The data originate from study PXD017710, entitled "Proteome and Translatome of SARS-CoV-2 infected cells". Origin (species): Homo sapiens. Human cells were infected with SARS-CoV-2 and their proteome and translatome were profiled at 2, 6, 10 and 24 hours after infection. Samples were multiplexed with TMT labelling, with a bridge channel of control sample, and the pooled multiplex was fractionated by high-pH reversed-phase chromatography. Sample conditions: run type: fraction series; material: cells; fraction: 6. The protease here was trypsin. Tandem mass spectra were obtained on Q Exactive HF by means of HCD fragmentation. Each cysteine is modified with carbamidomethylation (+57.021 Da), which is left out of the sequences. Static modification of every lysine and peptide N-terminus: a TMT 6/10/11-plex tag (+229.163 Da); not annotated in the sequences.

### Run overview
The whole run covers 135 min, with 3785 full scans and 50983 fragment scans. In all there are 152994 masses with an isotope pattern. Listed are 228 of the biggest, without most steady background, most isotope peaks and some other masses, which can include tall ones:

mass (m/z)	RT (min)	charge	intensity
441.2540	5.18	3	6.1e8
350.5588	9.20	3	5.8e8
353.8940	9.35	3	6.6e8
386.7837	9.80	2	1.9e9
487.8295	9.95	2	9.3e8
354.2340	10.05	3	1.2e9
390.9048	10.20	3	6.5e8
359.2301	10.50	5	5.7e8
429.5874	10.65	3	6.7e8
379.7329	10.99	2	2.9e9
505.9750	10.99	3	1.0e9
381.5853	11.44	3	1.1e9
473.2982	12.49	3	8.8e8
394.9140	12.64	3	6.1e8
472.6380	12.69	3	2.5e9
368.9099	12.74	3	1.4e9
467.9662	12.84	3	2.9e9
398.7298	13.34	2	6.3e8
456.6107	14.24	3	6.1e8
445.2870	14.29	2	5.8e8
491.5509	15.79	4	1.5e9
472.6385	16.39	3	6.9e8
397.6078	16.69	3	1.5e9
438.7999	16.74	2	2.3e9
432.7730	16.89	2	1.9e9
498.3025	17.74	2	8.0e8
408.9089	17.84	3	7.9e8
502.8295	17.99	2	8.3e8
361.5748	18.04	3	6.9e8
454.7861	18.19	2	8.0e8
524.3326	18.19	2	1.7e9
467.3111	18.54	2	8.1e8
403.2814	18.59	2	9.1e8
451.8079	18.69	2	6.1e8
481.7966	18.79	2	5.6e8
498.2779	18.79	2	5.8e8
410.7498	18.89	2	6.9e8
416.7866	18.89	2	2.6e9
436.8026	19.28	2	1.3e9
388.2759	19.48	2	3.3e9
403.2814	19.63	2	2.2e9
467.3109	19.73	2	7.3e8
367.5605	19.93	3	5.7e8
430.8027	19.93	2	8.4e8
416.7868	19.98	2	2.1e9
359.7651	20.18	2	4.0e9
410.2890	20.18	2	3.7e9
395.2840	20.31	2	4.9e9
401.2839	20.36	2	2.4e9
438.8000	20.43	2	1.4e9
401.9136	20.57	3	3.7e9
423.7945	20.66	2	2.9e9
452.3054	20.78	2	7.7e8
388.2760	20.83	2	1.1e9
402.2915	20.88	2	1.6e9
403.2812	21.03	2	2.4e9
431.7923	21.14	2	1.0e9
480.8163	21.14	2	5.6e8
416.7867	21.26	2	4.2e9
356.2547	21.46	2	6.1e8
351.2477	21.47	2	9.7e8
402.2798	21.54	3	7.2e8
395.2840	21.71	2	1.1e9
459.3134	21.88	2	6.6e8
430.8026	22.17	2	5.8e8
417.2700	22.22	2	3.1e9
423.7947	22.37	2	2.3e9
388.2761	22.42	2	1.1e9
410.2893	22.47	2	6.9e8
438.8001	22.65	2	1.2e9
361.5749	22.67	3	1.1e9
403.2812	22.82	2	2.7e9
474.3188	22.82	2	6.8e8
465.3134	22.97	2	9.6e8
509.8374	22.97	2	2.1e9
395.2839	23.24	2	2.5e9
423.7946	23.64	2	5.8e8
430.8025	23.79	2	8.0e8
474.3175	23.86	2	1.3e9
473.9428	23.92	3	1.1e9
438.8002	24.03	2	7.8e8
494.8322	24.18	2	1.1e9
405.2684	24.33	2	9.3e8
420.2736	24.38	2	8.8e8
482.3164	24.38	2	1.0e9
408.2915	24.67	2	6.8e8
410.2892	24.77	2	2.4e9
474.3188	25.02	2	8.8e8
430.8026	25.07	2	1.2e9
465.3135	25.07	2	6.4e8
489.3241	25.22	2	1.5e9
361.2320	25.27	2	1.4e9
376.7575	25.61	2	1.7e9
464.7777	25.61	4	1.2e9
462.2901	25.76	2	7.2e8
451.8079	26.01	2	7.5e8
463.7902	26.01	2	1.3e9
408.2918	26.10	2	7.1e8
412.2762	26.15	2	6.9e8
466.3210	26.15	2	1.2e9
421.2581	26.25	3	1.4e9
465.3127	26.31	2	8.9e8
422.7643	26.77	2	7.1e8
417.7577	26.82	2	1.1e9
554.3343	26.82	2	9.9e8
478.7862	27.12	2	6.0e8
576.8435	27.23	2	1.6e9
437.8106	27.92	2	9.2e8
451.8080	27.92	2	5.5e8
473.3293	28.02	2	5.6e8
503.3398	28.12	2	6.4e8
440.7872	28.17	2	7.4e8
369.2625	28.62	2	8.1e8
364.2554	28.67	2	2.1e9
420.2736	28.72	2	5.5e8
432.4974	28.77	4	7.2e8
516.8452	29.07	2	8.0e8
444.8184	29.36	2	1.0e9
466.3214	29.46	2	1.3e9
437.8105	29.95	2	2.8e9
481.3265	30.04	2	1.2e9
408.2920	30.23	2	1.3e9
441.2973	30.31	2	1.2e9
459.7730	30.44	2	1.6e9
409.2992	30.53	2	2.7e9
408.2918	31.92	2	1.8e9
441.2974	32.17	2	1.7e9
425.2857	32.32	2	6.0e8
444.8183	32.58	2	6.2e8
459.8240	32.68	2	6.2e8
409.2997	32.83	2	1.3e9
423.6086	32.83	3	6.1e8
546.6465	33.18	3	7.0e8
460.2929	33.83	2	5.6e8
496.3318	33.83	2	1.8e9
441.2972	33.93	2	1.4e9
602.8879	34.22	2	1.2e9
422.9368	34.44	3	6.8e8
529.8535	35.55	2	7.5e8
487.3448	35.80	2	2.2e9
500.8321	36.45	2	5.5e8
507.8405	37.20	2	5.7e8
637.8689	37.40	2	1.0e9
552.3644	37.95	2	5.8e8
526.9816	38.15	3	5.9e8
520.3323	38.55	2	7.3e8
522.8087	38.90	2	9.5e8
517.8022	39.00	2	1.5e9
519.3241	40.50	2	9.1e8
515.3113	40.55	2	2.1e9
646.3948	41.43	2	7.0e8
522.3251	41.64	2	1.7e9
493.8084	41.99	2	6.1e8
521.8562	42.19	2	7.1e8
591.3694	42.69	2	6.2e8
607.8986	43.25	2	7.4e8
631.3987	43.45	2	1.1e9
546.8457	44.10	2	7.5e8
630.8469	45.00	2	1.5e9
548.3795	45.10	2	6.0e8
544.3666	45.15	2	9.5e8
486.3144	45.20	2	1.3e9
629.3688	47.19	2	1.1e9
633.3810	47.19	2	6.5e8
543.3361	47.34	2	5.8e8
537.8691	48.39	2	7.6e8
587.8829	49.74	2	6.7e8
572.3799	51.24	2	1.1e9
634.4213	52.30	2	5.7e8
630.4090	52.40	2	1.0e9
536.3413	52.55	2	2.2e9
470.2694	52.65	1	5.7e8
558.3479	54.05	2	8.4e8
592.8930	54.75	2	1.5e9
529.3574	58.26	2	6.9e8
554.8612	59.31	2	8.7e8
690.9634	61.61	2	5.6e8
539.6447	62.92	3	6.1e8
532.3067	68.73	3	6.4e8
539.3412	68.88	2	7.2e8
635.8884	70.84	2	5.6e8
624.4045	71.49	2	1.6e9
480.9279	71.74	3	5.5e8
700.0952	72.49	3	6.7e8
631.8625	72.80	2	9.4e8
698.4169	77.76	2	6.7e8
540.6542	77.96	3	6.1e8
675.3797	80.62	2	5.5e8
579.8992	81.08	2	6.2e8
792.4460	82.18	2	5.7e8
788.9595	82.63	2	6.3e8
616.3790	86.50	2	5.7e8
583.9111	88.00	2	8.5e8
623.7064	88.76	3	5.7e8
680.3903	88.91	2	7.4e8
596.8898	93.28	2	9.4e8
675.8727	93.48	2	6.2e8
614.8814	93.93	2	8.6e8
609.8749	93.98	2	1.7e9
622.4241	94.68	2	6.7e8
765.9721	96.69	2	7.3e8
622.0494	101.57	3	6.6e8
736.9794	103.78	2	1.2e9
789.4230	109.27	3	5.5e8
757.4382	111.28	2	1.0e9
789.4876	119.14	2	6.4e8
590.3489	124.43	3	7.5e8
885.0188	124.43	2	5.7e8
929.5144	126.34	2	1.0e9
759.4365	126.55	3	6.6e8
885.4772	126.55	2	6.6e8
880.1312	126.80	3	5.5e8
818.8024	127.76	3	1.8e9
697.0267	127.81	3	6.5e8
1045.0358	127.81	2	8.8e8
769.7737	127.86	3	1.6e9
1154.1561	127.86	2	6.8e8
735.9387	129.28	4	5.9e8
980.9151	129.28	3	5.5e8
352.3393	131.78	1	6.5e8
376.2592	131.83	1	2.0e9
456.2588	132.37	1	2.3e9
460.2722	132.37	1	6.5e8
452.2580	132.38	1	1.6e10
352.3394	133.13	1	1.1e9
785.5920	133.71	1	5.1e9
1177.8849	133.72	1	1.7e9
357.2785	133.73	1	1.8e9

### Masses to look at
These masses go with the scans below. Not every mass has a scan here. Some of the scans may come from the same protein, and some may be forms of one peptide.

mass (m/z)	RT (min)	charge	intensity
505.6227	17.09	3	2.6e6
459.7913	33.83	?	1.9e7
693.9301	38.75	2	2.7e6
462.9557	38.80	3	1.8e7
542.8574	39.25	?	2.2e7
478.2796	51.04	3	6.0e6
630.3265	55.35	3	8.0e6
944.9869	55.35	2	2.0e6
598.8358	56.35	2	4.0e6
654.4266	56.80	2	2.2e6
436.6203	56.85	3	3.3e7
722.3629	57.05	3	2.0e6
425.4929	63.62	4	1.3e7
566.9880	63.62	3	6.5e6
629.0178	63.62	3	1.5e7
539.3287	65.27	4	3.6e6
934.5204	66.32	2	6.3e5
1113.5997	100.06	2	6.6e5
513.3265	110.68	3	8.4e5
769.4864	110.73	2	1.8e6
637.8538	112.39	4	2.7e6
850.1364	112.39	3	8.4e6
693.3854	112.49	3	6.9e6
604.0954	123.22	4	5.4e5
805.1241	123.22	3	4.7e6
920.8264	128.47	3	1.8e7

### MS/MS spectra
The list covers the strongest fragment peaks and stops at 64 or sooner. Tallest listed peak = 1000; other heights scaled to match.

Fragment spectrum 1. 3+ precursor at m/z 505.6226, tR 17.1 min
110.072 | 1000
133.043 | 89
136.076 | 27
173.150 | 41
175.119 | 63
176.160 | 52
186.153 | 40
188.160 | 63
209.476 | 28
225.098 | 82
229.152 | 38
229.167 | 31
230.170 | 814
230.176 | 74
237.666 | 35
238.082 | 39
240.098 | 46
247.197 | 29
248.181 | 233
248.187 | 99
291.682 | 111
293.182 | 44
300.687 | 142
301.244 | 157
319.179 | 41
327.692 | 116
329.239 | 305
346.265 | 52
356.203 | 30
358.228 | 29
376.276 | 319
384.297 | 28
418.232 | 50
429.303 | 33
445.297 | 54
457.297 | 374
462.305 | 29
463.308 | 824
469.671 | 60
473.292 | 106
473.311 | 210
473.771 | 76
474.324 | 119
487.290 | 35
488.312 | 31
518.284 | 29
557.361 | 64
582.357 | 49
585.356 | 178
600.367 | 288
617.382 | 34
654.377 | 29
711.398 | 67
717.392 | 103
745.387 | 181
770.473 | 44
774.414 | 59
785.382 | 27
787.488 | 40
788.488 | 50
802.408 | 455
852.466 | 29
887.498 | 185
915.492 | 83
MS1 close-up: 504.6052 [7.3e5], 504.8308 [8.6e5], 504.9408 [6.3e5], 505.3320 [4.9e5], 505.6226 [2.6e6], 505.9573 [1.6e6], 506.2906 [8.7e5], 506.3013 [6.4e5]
Peak annotations:
y1 376.28
y2 463.31
y3 600.37
y3++ 300.69
y5 770.47
b1 329.24
b2 457.30
b3 585.36
b4 745.39
b5 802.41
b6 915.49
y2-H2O 445.30
y3-H2O 582.36
y3-H2O++ 291.68
b5-NH3 785.38
a1 301.24
a2 429.30
a3 557.36
a4 717.39
a5 774.41
a6 887.50
int(HS) 225.10
H immonium 110.07
C(cam) immonium 133.04
whole tag 230.17
Candidate peptides:
- VQQCGIHSK [confident]
Protein: Solute carrier family 15 member 1 (SLC15A1, P46059)

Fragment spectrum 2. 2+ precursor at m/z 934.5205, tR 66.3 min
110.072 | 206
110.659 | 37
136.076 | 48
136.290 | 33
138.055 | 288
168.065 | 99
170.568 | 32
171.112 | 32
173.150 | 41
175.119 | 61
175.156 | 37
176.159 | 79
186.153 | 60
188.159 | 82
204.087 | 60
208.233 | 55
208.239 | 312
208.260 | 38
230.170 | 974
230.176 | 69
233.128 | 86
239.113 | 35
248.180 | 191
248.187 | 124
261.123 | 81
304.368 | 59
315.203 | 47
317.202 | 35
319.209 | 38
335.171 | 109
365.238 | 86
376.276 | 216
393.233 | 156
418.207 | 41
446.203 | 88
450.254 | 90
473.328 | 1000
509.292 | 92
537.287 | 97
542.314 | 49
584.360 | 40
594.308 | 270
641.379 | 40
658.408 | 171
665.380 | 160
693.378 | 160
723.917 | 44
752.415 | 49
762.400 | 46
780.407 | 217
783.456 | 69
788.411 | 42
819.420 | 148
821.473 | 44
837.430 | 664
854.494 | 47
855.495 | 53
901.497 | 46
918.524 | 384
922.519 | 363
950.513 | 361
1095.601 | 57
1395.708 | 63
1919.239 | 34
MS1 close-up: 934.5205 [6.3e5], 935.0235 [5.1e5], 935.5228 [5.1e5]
Peak annotations:
y1 376.28
y2 473.33
y4 658.41
y5 821.47
y6 918.52
b1 393.23
b2 450.25
b3 537.29
b4 594.31
b5 693.38
b6 780.41
b7 837.43
b8 950.51
b12 1395.71
y3-NH3 584.36
y4-NH3 641.38
y6-NH3 901.50
b6-H2O 762.40
b7-H2O 819.42
a1 365.24
a3 509.29
a5 665.38
a6 752.42
a8 922.52
int(GI) 171.11
int(PY-CO) 233.13
int(PY) 261.12
int(PYGQ) 446.20
Y immonium 136.08
whole tag 230.17
Candidate peptides:
- YGSGVSGIPYGQPK [confident]
Protein: Sialidase-1 (NEU1, Q99519)

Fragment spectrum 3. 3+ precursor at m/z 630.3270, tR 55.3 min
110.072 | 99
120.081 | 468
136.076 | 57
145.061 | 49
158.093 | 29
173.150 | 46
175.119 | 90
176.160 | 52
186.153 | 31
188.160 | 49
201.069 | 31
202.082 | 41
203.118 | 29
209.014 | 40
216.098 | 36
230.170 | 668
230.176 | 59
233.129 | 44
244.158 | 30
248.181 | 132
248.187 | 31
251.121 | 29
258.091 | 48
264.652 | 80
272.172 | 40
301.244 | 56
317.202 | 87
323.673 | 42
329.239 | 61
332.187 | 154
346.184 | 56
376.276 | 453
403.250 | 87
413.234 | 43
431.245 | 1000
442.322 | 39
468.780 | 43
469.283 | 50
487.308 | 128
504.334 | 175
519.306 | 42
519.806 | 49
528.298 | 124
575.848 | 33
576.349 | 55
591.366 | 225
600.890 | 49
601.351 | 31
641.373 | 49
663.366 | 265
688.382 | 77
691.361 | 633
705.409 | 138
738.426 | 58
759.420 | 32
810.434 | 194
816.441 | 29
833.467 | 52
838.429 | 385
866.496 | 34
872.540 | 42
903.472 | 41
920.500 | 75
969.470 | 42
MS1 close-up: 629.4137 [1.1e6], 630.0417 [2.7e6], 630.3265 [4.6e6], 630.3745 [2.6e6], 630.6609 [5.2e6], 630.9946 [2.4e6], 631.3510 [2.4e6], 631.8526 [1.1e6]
Peak annotations:
y1 376.28
y2 504.33
y3 591.37
y4 705.41
y6 833.47
y7 920.50
b1 317.20
b2 431.25
b3 528.30
b4 691.36
b5 838.43
b6 969.47
y2-NH3 487.31
y2-NH3++ 244.16
y4-NH3 688.38
y5-NH3 759.42
y6-NH3 816.44
y7-NH3 903.47
b2-H2O 413.23
a2 403.25
a4 663.37
a5 810.43
int(SG) 145.06
int(NS) 202.08
int(SQ) 216.10
F immonium 120.08
Y immonium 136.08
whole tag 230.17
Candidate peptides:
- SNPYFMSGANSQK [confident]
Protein: Solute carrier family 15 member 1 (SLC15A1, P46059)

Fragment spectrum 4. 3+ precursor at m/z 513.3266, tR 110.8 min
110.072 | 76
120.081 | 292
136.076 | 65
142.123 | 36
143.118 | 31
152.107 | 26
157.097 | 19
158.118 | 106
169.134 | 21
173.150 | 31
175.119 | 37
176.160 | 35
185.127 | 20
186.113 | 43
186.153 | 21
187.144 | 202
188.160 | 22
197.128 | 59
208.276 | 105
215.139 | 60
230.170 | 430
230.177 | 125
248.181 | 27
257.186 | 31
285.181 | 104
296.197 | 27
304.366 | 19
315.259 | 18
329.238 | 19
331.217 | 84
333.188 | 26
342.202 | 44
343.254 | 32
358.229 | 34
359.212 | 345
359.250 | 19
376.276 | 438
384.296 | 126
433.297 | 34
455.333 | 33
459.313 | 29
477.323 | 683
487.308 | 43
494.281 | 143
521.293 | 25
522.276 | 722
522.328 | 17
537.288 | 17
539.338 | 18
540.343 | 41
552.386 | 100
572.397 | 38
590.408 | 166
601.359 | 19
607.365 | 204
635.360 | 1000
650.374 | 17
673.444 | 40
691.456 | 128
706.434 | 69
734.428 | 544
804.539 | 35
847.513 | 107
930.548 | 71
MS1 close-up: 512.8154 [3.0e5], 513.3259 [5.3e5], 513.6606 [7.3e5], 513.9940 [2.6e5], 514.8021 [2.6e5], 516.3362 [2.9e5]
Peak annotations:
y1 376.28
y2 477.32
y3 590.41
y4 691.46
y5 804.54
b1 359.21
b2 522.28
b3 635.36
b4 734.43
b5 847.51
y1-NH3 359.25
y2-H2O 459.31
y3-H2O 572.40
y4-H2O 673.44
b6-H2O 930.55
a1 331.22
a2 494.28
a3 607.37
a4 706.43
int(LT-CO) 187.14
int(LT-H2O) 197.13
int(LT) 215.14
Y immonium 136.08
whole tag 230.17
Candidate peptides:
- EYLVLTLTK [confident]
Protein: Phosphatidylinositol 3,4,5-trisphosphate 3-phosphatase and dual-specificity protein phosphatase PTEN (PTEN, P60484)

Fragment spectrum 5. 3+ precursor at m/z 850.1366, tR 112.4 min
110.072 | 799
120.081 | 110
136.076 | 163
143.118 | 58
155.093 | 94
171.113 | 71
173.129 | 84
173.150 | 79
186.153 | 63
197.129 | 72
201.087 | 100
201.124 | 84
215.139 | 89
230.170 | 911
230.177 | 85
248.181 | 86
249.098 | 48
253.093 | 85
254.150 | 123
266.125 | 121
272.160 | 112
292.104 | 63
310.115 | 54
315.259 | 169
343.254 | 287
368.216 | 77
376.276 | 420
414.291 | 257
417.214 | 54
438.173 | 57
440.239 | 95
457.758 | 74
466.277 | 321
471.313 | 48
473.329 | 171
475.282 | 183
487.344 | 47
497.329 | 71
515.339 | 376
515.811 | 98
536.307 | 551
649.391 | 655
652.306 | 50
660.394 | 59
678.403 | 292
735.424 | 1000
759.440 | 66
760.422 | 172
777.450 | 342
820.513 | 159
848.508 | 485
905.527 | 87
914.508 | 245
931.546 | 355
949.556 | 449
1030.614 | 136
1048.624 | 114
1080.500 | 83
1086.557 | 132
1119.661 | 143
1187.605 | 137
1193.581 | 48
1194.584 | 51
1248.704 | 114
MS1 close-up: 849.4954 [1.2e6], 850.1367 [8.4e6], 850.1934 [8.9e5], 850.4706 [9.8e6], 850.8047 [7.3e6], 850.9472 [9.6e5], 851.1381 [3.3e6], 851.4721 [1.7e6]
Peak annotations:
y1 376.28
y2 536.31
y3 649.39
y4 777.45
y5 914.51
y5++ 457.76
y7 1086.56
y8 1187.61
b1 343.25
b2 414.29
b3 515.34
b4 678.40
b5 735.42
b6 848.51
b7 949.56
b8 1048.62
b9 1119.66
b10 1248.70
y4-H2O 759.44
y4-NH3 760.42
b3-H2O 497.33
b4-H2O 660.39
b7-H2O 931.55
b8-H2O 1030.61
a1 315.26
a3 487.34
a6 820.51
int(GI-CO) 143.12
int(GI) 171.11
int(TV-CO) 173.13
int(IT-H2O) 197.13
int(AE) 201.09
int(TV) 201.12
int(IT) 215.14
int(DH) 253.09
int(GIT-H2O) 254.15
int(HQ) 266.13
int(GIT) 272.16
int(GDH) 310.12
int(GDHQ) 438.17
H immonium 110.07
Y immonium 136.08
whole tag 230.17
Candidate peptides:
- LATYGITVAELTGDHQLCK [confident]
Protein: U5 small nuclear ribonucleoprotein 200 kDa helicase (SNRNP200, O75643)

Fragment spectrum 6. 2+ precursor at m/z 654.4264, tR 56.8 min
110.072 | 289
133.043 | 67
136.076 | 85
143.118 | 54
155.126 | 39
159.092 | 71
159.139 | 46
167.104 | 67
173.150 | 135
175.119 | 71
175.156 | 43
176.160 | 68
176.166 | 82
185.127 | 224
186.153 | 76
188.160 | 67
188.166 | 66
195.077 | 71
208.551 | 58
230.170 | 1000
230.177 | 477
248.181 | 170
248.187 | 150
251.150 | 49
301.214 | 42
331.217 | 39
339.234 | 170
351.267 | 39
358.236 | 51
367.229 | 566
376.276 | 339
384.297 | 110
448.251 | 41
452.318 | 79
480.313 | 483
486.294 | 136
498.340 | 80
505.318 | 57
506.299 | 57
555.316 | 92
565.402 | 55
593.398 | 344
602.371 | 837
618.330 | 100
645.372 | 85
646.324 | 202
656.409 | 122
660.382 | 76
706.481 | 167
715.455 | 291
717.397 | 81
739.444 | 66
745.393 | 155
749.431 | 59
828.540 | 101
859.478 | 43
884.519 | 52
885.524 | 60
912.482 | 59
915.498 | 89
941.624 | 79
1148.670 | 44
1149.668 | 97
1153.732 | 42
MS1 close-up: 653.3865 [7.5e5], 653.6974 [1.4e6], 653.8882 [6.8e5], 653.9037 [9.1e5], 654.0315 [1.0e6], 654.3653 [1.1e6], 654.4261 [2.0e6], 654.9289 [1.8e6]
Peak annotations:
y1 376.28
y2 505.32
y3 602.37
y4 715.46
y5 828.54
y6 941.62
b1 367.23
b2 480.31
b3 593.40
b4 706.48
a1 339.23
a2 452.32
a3 565.40
H immonium 110.07
whole tag 230.17
Candidate peptides:
- HLILPEK [confident]
Protein: U5 small nuclear ribonucleoprotein 200 kDa helicase (SNRNP200, O75643)

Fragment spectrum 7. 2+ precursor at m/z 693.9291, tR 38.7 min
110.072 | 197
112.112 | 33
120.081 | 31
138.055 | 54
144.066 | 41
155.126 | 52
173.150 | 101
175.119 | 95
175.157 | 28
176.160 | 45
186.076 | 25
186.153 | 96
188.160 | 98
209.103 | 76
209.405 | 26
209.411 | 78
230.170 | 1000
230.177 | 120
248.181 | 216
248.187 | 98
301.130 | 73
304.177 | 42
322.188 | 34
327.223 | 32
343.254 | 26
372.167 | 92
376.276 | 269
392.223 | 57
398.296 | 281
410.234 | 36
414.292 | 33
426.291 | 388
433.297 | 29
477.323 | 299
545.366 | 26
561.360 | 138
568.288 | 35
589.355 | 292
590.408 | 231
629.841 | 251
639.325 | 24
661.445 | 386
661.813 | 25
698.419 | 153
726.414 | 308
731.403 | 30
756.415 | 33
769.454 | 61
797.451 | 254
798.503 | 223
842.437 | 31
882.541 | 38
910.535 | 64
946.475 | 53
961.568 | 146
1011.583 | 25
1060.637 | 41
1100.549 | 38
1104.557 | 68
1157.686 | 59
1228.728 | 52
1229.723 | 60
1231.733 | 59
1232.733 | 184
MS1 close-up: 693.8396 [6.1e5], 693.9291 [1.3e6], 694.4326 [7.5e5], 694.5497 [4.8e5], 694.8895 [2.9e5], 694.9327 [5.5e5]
Peak annotations:
y1 376.28
y2 477.32
y3 590.41
y4 661.45
y5 798.50
y6 961.57
y7 1060.64
b1 327.22
b2 426.29
b3 589.36
b4 726.41
b5 797.45
b6 910.54
b7 1011.58
a2 398.30
a3 561.36
a4 698.42
a5 769.45
a6 882.54
int(HA) 209.10
int(YH) 301.13
int(HAI) 322.19
int(YHA) 372.17
H immonium 110.07
whole tag 230.17
Candidate peptides:
- PVYHAITK [confident]
Protein: U5 small nuclear ribonucleoprotein 200 kDa helicase (SNRNP200, O75643)

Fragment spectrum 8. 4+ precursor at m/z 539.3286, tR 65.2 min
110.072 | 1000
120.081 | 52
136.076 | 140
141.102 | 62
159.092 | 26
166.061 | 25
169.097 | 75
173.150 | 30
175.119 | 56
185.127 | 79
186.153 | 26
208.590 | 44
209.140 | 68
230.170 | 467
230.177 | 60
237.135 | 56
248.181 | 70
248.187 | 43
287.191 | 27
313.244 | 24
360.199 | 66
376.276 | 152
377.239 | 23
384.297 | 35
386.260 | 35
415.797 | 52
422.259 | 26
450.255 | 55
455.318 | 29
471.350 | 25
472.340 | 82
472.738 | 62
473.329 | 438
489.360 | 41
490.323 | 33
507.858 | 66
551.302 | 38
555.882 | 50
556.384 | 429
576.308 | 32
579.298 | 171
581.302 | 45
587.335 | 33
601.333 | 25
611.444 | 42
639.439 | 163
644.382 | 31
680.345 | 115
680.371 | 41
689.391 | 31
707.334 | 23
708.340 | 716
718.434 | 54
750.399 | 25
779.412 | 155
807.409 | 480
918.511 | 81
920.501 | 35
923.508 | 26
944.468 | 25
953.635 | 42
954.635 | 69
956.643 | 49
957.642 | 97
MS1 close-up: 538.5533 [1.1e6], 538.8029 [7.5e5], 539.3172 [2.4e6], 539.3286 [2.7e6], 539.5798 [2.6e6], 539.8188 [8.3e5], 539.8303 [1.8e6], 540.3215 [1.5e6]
Peak annotations:
y1 376.28
y2 473.33
y3++ 415.80
y4++ 472.34
y5++ 507.86
y6++ 556.38
b1 287.19
b2 450.26
b3 579.30
b4 708.34
b5 807.41
b6 944.47
b6++ 472.74
y2-H2O 455.32
a2 422.26
a3 551.30
a4 680.35
a5 779.41
int(PA-CO) 141.10
int(PA) 169.10
int(AL) 185.13
int(VH-CO) 209.14
int(VH) 237.14
int(LK) 471.35
int(PALK) 639.44
H immonium 110.07
Y immonium 136.08
whole tag 230.17
Candidate peptides:
- GYEEVHVPALKPK [confident]
Protein: U5 small nuclear ribonucleoprotein 200 kDa helicase (SNRNP200, O75643)

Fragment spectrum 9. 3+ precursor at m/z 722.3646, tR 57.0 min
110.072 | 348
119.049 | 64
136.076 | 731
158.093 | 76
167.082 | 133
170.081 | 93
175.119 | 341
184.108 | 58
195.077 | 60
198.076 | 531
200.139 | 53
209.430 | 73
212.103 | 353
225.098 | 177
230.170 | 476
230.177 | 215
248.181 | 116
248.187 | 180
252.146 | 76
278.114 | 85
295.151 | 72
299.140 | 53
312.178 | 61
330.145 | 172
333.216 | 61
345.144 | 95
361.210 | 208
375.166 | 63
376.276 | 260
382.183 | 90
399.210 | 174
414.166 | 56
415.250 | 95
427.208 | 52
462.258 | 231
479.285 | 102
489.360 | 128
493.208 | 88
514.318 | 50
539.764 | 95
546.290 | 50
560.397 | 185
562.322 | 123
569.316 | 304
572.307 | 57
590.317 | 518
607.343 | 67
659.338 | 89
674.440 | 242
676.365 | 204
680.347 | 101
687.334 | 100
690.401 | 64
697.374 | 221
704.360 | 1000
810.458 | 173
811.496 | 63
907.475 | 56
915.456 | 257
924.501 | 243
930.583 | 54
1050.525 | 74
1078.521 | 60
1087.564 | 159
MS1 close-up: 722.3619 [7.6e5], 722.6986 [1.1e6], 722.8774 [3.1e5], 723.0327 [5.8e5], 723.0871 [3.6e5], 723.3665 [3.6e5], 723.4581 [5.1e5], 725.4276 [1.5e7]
Peak annotations:
y1 175.12
y2 312.18
y3 399.21
y5 569.32
y6 697.37
y7 810.46
y8 924.50
y9 1087.56
b1 361.21
b2 462.26
b3 590.32
b4 704.36
b6 915.46
b7 1078.52
y1-NH3 158.09
y2-NH3 295.15
y3-NH3 382.18
y6-NH3 680.35
y8-NH3 907.48
b3-H2O 572.31
b4-NH3 687.33
a1 333.22
a3 562.32
a4 676.37
a7 1050.53
int(NP-CO) 184.11
int(NP) 212.10
int(SH) 225.10
int(NY) 278.11
int(PNY) 375.17
H immonium 110.07
Y immonium 136.08
whole tag 230.17
Candidate peptides:
- MTQNPNYYNLQGISHR [confident]
Protein: U5 small nuclear ribonucleoprotein 200 kDa helicase (SNRNP200, O75643)

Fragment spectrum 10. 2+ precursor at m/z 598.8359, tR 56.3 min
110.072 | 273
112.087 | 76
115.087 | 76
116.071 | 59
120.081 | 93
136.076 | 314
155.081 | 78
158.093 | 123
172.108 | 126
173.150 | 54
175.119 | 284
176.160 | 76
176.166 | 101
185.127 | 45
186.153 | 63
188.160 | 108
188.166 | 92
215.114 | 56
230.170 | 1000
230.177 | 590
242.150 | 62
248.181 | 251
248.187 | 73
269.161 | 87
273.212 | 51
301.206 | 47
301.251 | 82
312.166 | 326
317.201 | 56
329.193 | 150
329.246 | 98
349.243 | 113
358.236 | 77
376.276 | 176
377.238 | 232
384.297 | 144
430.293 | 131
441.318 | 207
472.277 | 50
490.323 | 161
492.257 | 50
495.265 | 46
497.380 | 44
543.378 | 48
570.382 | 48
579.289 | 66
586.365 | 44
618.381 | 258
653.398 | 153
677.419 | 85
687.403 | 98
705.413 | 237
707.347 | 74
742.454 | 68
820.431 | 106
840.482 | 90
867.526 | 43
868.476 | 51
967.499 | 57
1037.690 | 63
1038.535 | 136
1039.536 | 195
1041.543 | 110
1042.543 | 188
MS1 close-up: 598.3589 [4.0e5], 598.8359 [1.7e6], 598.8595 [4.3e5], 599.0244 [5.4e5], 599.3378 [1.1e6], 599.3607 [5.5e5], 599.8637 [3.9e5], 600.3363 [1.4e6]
Peak annotations:
y1 175.12
y3 329.19
y4 492.26
y5 579.29
y6 707.35
y7 820.43
b1 377.24
b2 490.32
b3 618.38
b4 705.41
b5 868.48
y1-NH3 158.09
y2-NH3 215.11
y3-NH3 312.17
b4-H2O 687.40
a1 349.24
a4 677.42
a5 840.48
R-NH3 immonium 112.09
F immonium 120.08
Y immonium 136.08
whole tag 230.17
Candidate peptides:
- FLQSYPGR [confident]
Protein: Protein CASP (CUX1, Q13948)

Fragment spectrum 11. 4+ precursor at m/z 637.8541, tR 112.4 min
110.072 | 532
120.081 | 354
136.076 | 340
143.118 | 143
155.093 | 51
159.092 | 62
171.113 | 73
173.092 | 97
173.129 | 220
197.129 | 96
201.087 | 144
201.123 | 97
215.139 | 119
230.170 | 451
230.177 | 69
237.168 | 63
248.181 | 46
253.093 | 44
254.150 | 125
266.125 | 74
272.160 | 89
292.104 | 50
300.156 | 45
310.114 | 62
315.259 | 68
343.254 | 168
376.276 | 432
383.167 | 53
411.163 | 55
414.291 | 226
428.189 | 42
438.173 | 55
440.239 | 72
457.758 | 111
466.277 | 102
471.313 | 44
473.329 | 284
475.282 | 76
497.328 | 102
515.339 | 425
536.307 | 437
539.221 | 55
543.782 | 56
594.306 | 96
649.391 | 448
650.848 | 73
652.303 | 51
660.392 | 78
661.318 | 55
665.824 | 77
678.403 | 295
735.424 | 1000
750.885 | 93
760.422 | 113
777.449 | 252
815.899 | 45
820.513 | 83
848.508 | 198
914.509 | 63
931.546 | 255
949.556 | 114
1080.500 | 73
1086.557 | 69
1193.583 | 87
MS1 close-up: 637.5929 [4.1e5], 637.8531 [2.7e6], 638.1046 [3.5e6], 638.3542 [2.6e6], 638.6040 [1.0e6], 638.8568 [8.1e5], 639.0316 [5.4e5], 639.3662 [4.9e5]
Same neutral mass as scan 5, at another charge and at about the same time. The peaks in common include that scan's b7, y1, y2, y3, y4, y5, y5++ and y7.
Peak annotations:
y1 376.28
y2 536.31
y3 649.39
y4 777.45
y5 914.51
y5++ 457.76
y7 1086.56
y7++ 543.78
y8++ 594.31
y9++ 650.85
y11++ 750.89
b1 343.25
b2 414.29
b3 515.34
b4 678.40
b5 735.42
b6 848.51
b7 949.56
y4-NH3 760.42
b3-H2O 497.33
b4-H2O 660.39
b7-H2O 931.55
a1 315.26
a6 820.51
int(GI-CO) 143.12
int(GI) 171.11
int(AT) 173.09
int(TV-CO) 173.13
int(IT-H2O) 197.13
int(AE) 201.09
int(TV) 201.12
int(IT) 215.14
int(DH) 253.09
int(GIT-H2O) 254.15
int(HQ) 266.13
int(GIT) 272.16
int(VAE) 300.16
int(GDH) 310.11
int(TGDH) 411.16
int(GDHQ) 438.17
H immonium 110.07
Y immonium 136.08
whole tag 230.17
Candidate peptides:
- LATYGITVAELTGDHQLCK [confident]
Protein: U5 small nuclear ribonucleoprotein 200 kDa helicase (SNRNP200, O75643)

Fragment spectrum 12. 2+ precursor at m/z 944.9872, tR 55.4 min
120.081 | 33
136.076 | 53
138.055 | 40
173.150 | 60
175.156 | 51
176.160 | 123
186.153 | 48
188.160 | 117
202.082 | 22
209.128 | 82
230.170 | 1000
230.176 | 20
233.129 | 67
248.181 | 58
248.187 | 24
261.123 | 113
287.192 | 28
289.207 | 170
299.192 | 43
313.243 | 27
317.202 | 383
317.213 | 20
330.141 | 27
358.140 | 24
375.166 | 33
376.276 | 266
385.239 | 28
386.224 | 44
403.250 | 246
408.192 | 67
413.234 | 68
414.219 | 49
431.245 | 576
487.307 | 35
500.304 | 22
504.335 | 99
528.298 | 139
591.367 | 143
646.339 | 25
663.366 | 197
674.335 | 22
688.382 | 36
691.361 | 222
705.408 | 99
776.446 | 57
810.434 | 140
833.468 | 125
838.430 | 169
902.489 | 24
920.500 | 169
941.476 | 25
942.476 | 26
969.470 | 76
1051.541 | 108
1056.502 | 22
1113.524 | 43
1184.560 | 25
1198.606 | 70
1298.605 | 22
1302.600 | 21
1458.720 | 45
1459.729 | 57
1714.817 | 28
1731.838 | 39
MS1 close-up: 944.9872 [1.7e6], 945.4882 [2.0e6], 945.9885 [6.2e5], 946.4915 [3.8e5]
The same neutral mass as scan 3, at another charge and at about the same time. Recurring here: scan 3's b5, b6, y1, y2, y3, y4, y6 and y7.
Peak annotations:
y1 376.28
y2 504.34
y3 591.37
y4 705.41
y5 776.45
y6 833.47
y7 920.50
y8 1051.54
y9 1198.61
y11 1458.72
b1 317.20
b2 431.25
b3 528.30
b4 691.36
b5 838.43
b6 969.47
b7 1056.50
b8 1113.52
b9 1184.56
b10 1298.61
y2-NH3 487.31
y4-NH3 688.38
y7-H2O 902.49
b2-H2O 413.23
b2-NH3 414.22
b4-NH3 674.34
a1 289.21
a2 403.25
a3 500.30
a4 663.37
a5 810.43
a6 941.48
int(NS) 202.08
int(PY-CO) 233.13
int(PY) 261.12
int(NSQ) 330.14
int(NPY) 375.17
int(PYF) 408.19
F immonium 120.08
Y immonium 136.08
whole tag 230.17
a6 13C 942.48
y11 13C 1459.73
Candidate peptides:
- SNPYFMSGANSQK [confident]
Protein: Solute carrier family 15 member 1 (SLC15A1, P46059)

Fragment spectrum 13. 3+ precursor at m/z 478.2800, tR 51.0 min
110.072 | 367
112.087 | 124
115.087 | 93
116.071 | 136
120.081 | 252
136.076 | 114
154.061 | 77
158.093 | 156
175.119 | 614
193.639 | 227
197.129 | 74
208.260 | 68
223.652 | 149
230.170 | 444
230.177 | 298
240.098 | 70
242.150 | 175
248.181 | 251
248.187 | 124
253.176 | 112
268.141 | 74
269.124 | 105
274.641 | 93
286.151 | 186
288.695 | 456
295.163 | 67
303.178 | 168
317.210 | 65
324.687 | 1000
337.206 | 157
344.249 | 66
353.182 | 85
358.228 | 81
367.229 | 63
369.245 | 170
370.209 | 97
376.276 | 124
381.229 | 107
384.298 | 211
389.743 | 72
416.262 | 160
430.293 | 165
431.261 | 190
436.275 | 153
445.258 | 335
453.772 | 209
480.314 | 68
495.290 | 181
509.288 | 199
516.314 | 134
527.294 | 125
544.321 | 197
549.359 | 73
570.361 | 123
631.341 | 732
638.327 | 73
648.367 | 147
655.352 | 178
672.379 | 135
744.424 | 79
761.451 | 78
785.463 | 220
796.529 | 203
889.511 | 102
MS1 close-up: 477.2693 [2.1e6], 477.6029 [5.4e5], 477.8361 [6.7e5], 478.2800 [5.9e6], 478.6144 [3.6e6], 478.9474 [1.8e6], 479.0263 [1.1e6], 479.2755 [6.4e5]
Peak annotations:
y1 175.12
y2 303.18
y3 416.26
y4 544.32
y5 672.38
y6 785.46
b1++ 193.64
b3 648.37
b3++ 324.69
b4 761.45
b4++ 381.23
b5 889.51
b5++ 445.26
b6++ 509.29
y1-NH3 158.09
y2-NH3 286.15
y4-NH3 527.29
y5-NH3 655.35
b2-NH3 516.31
b3-NH3 631.34
b4-NH3 744.42
int(LQ) 242.15
int(LQQ) 370.21
R-NH3 immonium 112.09
F immonium 120.08
whole tag 230.17
Candidate peptides:
- RFDLQQLQR [confident]
Protein: Protein CASP (CUX1, Q13948)

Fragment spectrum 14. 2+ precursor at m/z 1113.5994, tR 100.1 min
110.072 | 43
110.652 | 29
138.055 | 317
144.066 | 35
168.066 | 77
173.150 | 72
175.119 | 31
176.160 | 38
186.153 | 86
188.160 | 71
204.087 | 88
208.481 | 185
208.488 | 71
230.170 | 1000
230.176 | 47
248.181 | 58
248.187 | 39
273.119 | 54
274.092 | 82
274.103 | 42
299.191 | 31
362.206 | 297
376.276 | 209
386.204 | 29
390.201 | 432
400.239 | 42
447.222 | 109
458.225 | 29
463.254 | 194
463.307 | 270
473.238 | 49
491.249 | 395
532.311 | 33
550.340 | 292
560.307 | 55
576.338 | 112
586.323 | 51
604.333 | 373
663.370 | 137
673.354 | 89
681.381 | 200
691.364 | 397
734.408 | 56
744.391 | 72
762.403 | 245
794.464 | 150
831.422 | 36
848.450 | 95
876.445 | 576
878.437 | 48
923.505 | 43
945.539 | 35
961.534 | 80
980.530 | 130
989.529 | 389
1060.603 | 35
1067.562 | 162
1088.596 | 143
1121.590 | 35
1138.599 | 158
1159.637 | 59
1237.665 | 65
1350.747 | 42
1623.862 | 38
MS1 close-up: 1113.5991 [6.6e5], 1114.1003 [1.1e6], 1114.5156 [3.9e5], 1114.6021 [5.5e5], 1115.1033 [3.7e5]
Peak annotations:
y1 376.28
y2 463.31
y3 550.34
y4 681.38
y5 794.46
y6 923.51
y7 980.53
y8 1067.56
y9 1138.60
y10 1237.67
y11 1350.75
b1 390.20
b2 491.25
b3 604.33
b4 691.36
b5 762.40
b6 876.45
b7 989.53
b8 1088.60
b9 1159.64
y4-H2O 663.37
b2-H2O 473.24
b3-H2O 586.32
b4-H2O 673.35
b5-H2O 744.39
a1 362.21
a2 463.25
a3 576.34
a5 734.41
a6 848.45
a7 961.53
a8 1060.60
int(SAN) 273.12
int(SGE) 274.10
int(LSAN) 386.20
whole tag 230.17
Candidate peptides:
- CTLSANLVASGELMSSK [confident]
Protein: U5 small nuclear ribonucleoprotein 200 kDa helicase (SNRNP200, O75643)

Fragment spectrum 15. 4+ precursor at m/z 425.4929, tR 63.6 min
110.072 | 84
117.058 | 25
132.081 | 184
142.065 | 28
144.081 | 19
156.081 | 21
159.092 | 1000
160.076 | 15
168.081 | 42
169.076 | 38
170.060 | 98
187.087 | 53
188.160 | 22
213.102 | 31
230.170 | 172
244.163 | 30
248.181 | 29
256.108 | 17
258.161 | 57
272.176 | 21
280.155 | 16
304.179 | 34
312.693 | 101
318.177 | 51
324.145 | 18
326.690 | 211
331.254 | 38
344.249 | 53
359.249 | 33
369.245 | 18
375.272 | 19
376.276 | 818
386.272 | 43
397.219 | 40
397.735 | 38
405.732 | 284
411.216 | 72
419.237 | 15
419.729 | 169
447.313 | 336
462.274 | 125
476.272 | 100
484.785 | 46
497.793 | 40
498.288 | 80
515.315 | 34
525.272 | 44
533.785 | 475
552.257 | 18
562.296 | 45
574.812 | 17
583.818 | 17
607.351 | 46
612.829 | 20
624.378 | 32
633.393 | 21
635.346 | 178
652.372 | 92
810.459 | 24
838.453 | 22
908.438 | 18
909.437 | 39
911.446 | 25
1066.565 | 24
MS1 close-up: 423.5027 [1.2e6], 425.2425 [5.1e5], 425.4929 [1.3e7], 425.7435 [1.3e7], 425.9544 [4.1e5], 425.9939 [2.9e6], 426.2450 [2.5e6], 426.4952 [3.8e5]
Peak annotations:
y1 376.28
y2 447.31
y3 633.39
b1 386.27
b2 515.32
b2++ 258.16
b3 652.37
b3++ 326.69
b4 838.45
b4++ 419.73
b4+++ 280.16
b5++ 476.27
b6 1066.57
b6++ 533.79
y1-NH3 359.25
y7-H2O++ 583.82
b2-NH3 498.29
b3-NH3 635.35
b3-NH3++ 318.18
b4-NH3++ 411.22
b6-NH3++ 525.27
a3 624.38
a4 810.46
int(HW) 324.15
int(HWLD) 552.26
H immonium 110.07
W immonium 159.09
whole tag 230.17
Candidate peptides:
- REHWLDWAK [confident]
Protein: Solute carrier family 15 member 1 (SLC15A1, P46059)

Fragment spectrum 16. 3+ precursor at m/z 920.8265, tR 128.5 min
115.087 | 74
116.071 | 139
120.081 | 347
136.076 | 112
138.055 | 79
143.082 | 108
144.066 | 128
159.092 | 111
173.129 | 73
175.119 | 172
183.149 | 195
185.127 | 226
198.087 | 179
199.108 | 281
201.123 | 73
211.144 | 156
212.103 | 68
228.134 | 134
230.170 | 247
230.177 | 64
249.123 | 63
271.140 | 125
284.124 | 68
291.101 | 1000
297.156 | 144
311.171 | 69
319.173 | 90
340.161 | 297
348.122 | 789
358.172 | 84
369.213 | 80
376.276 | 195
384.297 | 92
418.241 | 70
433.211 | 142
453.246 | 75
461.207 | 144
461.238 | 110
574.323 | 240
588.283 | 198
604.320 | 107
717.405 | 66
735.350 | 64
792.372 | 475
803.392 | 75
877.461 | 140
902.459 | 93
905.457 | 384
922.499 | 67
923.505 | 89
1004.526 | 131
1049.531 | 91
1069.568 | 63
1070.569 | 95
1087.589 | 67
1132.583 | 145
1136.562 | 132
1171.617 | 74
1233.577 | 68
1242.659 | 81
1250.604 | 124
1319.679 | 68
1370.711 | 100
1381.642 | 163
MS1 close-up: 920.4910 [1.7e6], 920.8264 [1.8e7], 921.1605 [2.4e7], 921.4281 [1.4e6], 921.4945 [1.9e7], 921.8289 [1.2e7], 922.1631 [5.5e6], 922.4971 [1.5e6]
Peak annotations:
y1 175.12
y3 319.17
y4 418.24
y5 604.32
y6 717.41
y9 1087.59
y11 1319.68
b3 588.28
b4 735.35
b5 792.37
b6 905.46
b7 1004.53
b8 1132.58
y9-NH3 1070.57
a6 877.46
int(DFGL) 433.21
int(VTME) 461.21
F immonium 120.08
W immonium 159.09
whole tag 230.17
Candidate peptides:
- ENDFGLVQPLVTMEQLLWVSGR [confident]
Protein: Sialidase-1 (NEU1, Q99519)

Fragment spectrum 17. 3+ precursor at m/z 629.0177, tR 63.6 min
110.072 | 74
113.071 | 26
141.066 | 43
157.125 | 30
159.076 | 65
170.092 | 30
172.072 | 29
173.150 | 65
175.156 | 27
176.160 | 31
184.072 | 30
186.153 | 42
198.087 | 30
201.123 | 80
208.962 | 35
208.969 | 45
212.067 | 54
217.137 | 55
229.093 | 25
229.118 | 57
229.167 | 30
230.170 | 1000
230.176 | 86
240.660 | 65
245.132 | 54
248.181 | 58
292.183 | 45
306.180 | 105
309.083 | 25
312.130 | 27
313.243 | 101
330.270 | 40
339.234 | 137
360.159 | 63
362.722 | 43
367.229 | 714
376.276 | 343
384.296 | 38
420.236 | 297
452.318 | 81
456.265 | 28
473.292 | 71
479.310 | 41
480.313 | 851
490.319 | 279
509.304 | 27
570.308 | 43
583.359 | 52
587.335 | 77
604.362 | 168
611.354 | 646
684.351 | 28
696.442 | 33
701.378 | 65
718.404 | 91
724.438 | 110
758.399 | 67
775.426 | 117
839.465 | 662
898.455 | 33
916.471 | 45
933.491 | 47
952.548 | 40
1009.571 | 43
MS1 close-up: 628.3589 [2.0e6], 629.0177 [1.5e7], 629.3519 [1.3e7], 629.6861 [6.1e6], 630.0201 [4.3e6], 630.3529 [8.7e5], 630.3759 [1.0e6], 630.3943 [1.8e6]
Peak annotations:
y1 376.28
y2 490.32
y3 604.36
y4 718.40
y5 775.43
y7 933.49
b1 367.23
b2 480.31
b2++ 240.66
b3 611.35
b3++ 306.18
b4 724.44
b4++ 362.72
b5 839.47
b5++ 420.24
b6 952.55
b7 1009.57
y2-NH3 473.29
y3-NH3 587.34
y4-NH3 701.38
y5-NH3 758.40
y7-NH3 916.47
a1 339.23
a2 452.32
a3 583.36
a4 696.44
int(GT-H2O) 141.07
int(GT) 159.08
int(GN) 172.07
int(ID-CO) 201.12
int(IM-CO) 217.14
int(NN) 229.09
int(ID) 229.12
int(IM) 245.13
int(MID) 360.16
H immonium 110.07
whole tag 230.17
Candidate peptides:
- HIMIDLGTGNNNK [confident]
Protein: Thioredoxin-like protein 4A (TXNL4A, P83876)

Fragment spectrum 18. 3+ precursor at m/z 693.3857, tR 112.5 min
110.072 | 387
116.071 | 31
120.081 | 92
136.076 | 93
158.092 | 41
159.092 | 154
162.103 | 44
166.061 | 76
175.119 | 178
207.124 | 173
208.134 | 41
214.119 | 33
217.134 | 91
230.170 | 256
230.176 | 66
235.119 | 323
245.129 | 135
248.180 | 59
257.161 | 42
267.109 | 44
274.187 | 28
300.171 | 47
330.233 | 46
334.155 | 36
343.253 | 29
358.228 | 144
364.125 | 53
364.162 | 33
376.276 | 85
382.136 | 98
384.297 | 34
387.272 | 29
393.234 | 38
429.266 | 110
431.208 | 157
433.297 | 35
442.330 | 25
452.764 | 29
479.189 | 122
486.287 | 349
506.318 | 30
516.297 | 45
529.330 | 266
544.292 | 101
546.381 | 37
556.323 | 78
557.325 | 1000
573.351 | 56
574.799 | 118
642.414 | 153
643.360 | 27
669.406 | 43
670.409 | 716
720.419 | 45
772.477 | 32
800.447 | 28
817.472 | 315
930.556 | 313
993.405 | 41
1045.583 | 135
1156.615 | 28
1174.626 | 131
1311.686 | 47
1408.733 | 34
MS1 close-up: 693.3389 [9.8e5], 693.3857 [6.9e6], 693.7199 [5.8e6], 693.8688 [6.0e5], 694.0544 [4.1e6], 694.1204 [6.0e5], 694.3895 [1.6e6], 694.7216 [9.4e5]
Peak annotations:
y1 175.12
y2 274.19
y3 387.27
y4 573.35
y5 720.42
y6 817.47
y7 930.56
y8 1045.58
y9 1174.63
y10 1311.69
y11 1408.73
b1 358.23
b2 429.27
b3 486.29
b4 557.33
b5 670.41
b7++ 452.76
b9++ 574.80
y1-NH3 158.09
y2-NH3 257.16
y4-NH3 556.32
y6-NH3 800.45
y9-H2O 1156.62
a1 330.23
a4 529.33
a5 642.41
int(PH-CO) 207.12
int(PF-CO) 217.13
int(PH) 235.12
int(PF) 245.13
int(HE) 267.11
int(WL) 300.17
int(FW) 334.16
int(HED-H2O) 364.13
int(PHE) 364.16
int(HED) 382.14
int(PFW) 431.21
int(PHED) 479.19
int(LPFW) 544.29
int(PFWLV) 643.36
H immonium 110.07
F immonium 120.08
W immonium 159.09
whole tag 230.17
Candidate peptides:
- QAGALPHEDLPFWLVR [confident]
Protein: Lipase maturation factor 2 (LMF2, Q9BU23)

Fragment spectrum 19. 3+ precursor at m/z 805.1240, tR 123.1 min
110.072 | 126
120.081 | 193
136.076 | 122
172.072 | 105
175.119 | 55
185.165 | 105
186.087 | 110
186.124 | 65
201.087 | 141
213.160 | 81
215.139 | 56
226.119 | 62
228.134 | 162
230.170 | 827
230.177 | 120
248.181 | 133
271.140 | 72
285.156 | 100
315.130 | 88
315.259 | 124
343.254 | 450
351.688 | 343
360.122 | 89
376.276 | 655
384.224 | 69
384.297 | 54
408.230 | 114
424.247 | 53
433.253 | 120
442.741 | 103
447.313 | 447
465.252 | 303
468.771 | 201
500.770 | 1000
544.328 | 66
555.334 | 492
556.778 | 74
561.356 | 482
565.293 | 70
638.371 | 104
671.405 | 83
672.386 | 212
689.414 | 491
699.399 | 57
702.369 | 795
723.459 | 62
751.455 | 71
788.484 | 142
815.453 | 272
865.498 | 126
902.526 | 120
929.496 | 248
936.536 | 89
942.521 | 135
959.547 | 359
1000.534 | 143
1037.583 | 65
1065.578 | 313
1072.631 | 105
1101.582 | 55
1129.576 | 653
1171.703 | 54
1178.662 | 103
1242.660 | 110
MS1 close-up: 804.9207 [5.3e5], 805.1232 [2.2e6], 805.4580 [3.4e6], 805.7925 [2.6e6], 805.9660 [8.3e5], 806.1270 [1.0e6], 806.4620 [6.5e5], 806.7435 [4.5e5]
Peak annotations:
y1 376.28
y2 447.31
y3 561.36
y4 689.41
y5 788.48
y6 902.53
y7 959.55
y8 1072.63
y9 1171.70
b1 343.25
b3 555.33
b4 702.37
b5 815.45
b6 929.50
b7 1000.53
b8 1129.58
b9 1242.66
y3-NH3 544.33
y4-H2O 671.41
y4-NH3 672.39
y7-NH3 942.52
b4-CH4SO 638.37
b5-CH4SO 751.46
b6-CH4SO 865.50
b7-CH4SO 936.54
b8-CH4SO 1065.58
b9-CH4SO 1178.66
a1 315.26
a8 1101.58
int(GN) 172.07
int(IV-CO) 185.17
int(NA) 186.09
int(AE) 201.09
int(IV) 213.16
int(LN) 228.13
int(GNV) 271.14
int(LGN) 285.16
int(NAE) 315.13
int(PDM(+15.99)) 360.12
int(VLGN) 384.22
whole tag 230.17
Candidate peptides:
- LPDM(+15.99)LNAEIVLGNVQNAK [confident]
Protein: U5 small nuclear ribonucleoprotein 200 kDa helicase (SNRNP200, O75643)

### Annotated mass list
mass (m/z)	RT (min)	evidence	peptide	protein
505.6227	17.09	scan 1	VQQCGIHSK	SLC15A1
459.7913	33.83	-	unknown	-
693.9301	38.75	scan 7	PVYHAITK	SNRNP200
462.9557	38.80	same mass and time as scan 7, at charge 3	PVYHAITK	SNRNP200
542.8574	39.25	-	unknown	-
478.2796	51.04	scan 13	RFDLQQLQR	CUX1
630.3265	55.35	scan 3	SNPYFMSGANSQK	SLC15A1
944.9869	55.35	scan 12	SNPYFMSGANSQK	SLC15A1
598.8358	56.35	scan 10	FLQSYPGR	CUX1
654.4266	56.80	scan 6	HLILPEK	SNRNP200
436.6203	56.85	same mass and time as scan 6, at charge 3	HLILPEK	SNRNP200
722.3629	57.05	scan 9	MTQNPNYYNLQGISHR	SNRNP200
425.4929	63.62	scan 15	REHWLDWAK	SLC15A1
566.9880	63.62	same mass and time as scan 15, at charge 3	REHWLDWAK	SLC15A1
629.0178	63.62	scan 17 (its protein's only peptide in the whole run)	HIMIDLGTGNNNK	TXNL4A (rests on one peptide)
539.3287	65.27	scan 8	GYEEVHVPALKPK	SNRNP200
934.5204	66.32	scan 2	YGSGVSGIPYGQPK	NEU1
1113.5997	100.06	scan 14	CTLSANLVASGELMSSK	SNRNP200
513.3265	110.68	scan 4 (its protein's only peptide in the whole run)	EYLVLTLTK	PTEN (rests on one peptide)
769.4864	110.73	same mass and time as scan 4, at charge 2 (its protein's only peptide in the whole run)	EYLVLTLTK	PTEN (rests on one peptide)
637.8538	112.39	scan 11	LATYGITVAELTGDHQLCK	SNRNP200
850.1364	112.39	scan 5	LATYGITVAELTGDHQLCK	SNRNP200
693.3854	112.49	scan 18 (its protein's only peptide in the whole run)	QAGALPHEDLPFWLVR	LMF2 (rests on one peptide)
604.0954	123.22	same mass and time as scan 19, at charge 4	LPDM(+15.99)LNAEIVLGNVQNAK	SNRNP200
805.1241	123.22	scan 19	LPDM(+15.99)LNAEIVLGNVQNAK	SNRNP200
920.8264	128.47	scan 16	ENDFGLVQPLVTMEQLLWVSGR	NEU1

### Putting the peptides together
- Scans 1, 3, 12 and 15: 3 peptides of Solute carrier family 15 member 1 (SLC15A1, P46059). These scans cover residues 186-194, 258-266 and 694-706 of its 708 residues.
- Scans 2 and 16: 2 peptides of Sialidase-1 (NEU1, Q99519). These scans cover residues 48-69 and 242-255 of its 415 residues.
- Scans 5, 6, 7, 8, 9, 11, 14 and 19: 7 peptides of U5 small nuclear ribonucleoprotein 200 kDa helicase (SNRNP200, O75643). These scans cover residues 238-254, 441-453, 559-577, 897-914, 1288-1294, 1545-1552 and 1764-1779 of its 2136 residues.
- Scans 10 and 13: 2 peptides of Protein CASP (CUX1, Q13948). These scans cover residues 14-22 and 553-560 of its 678 residues.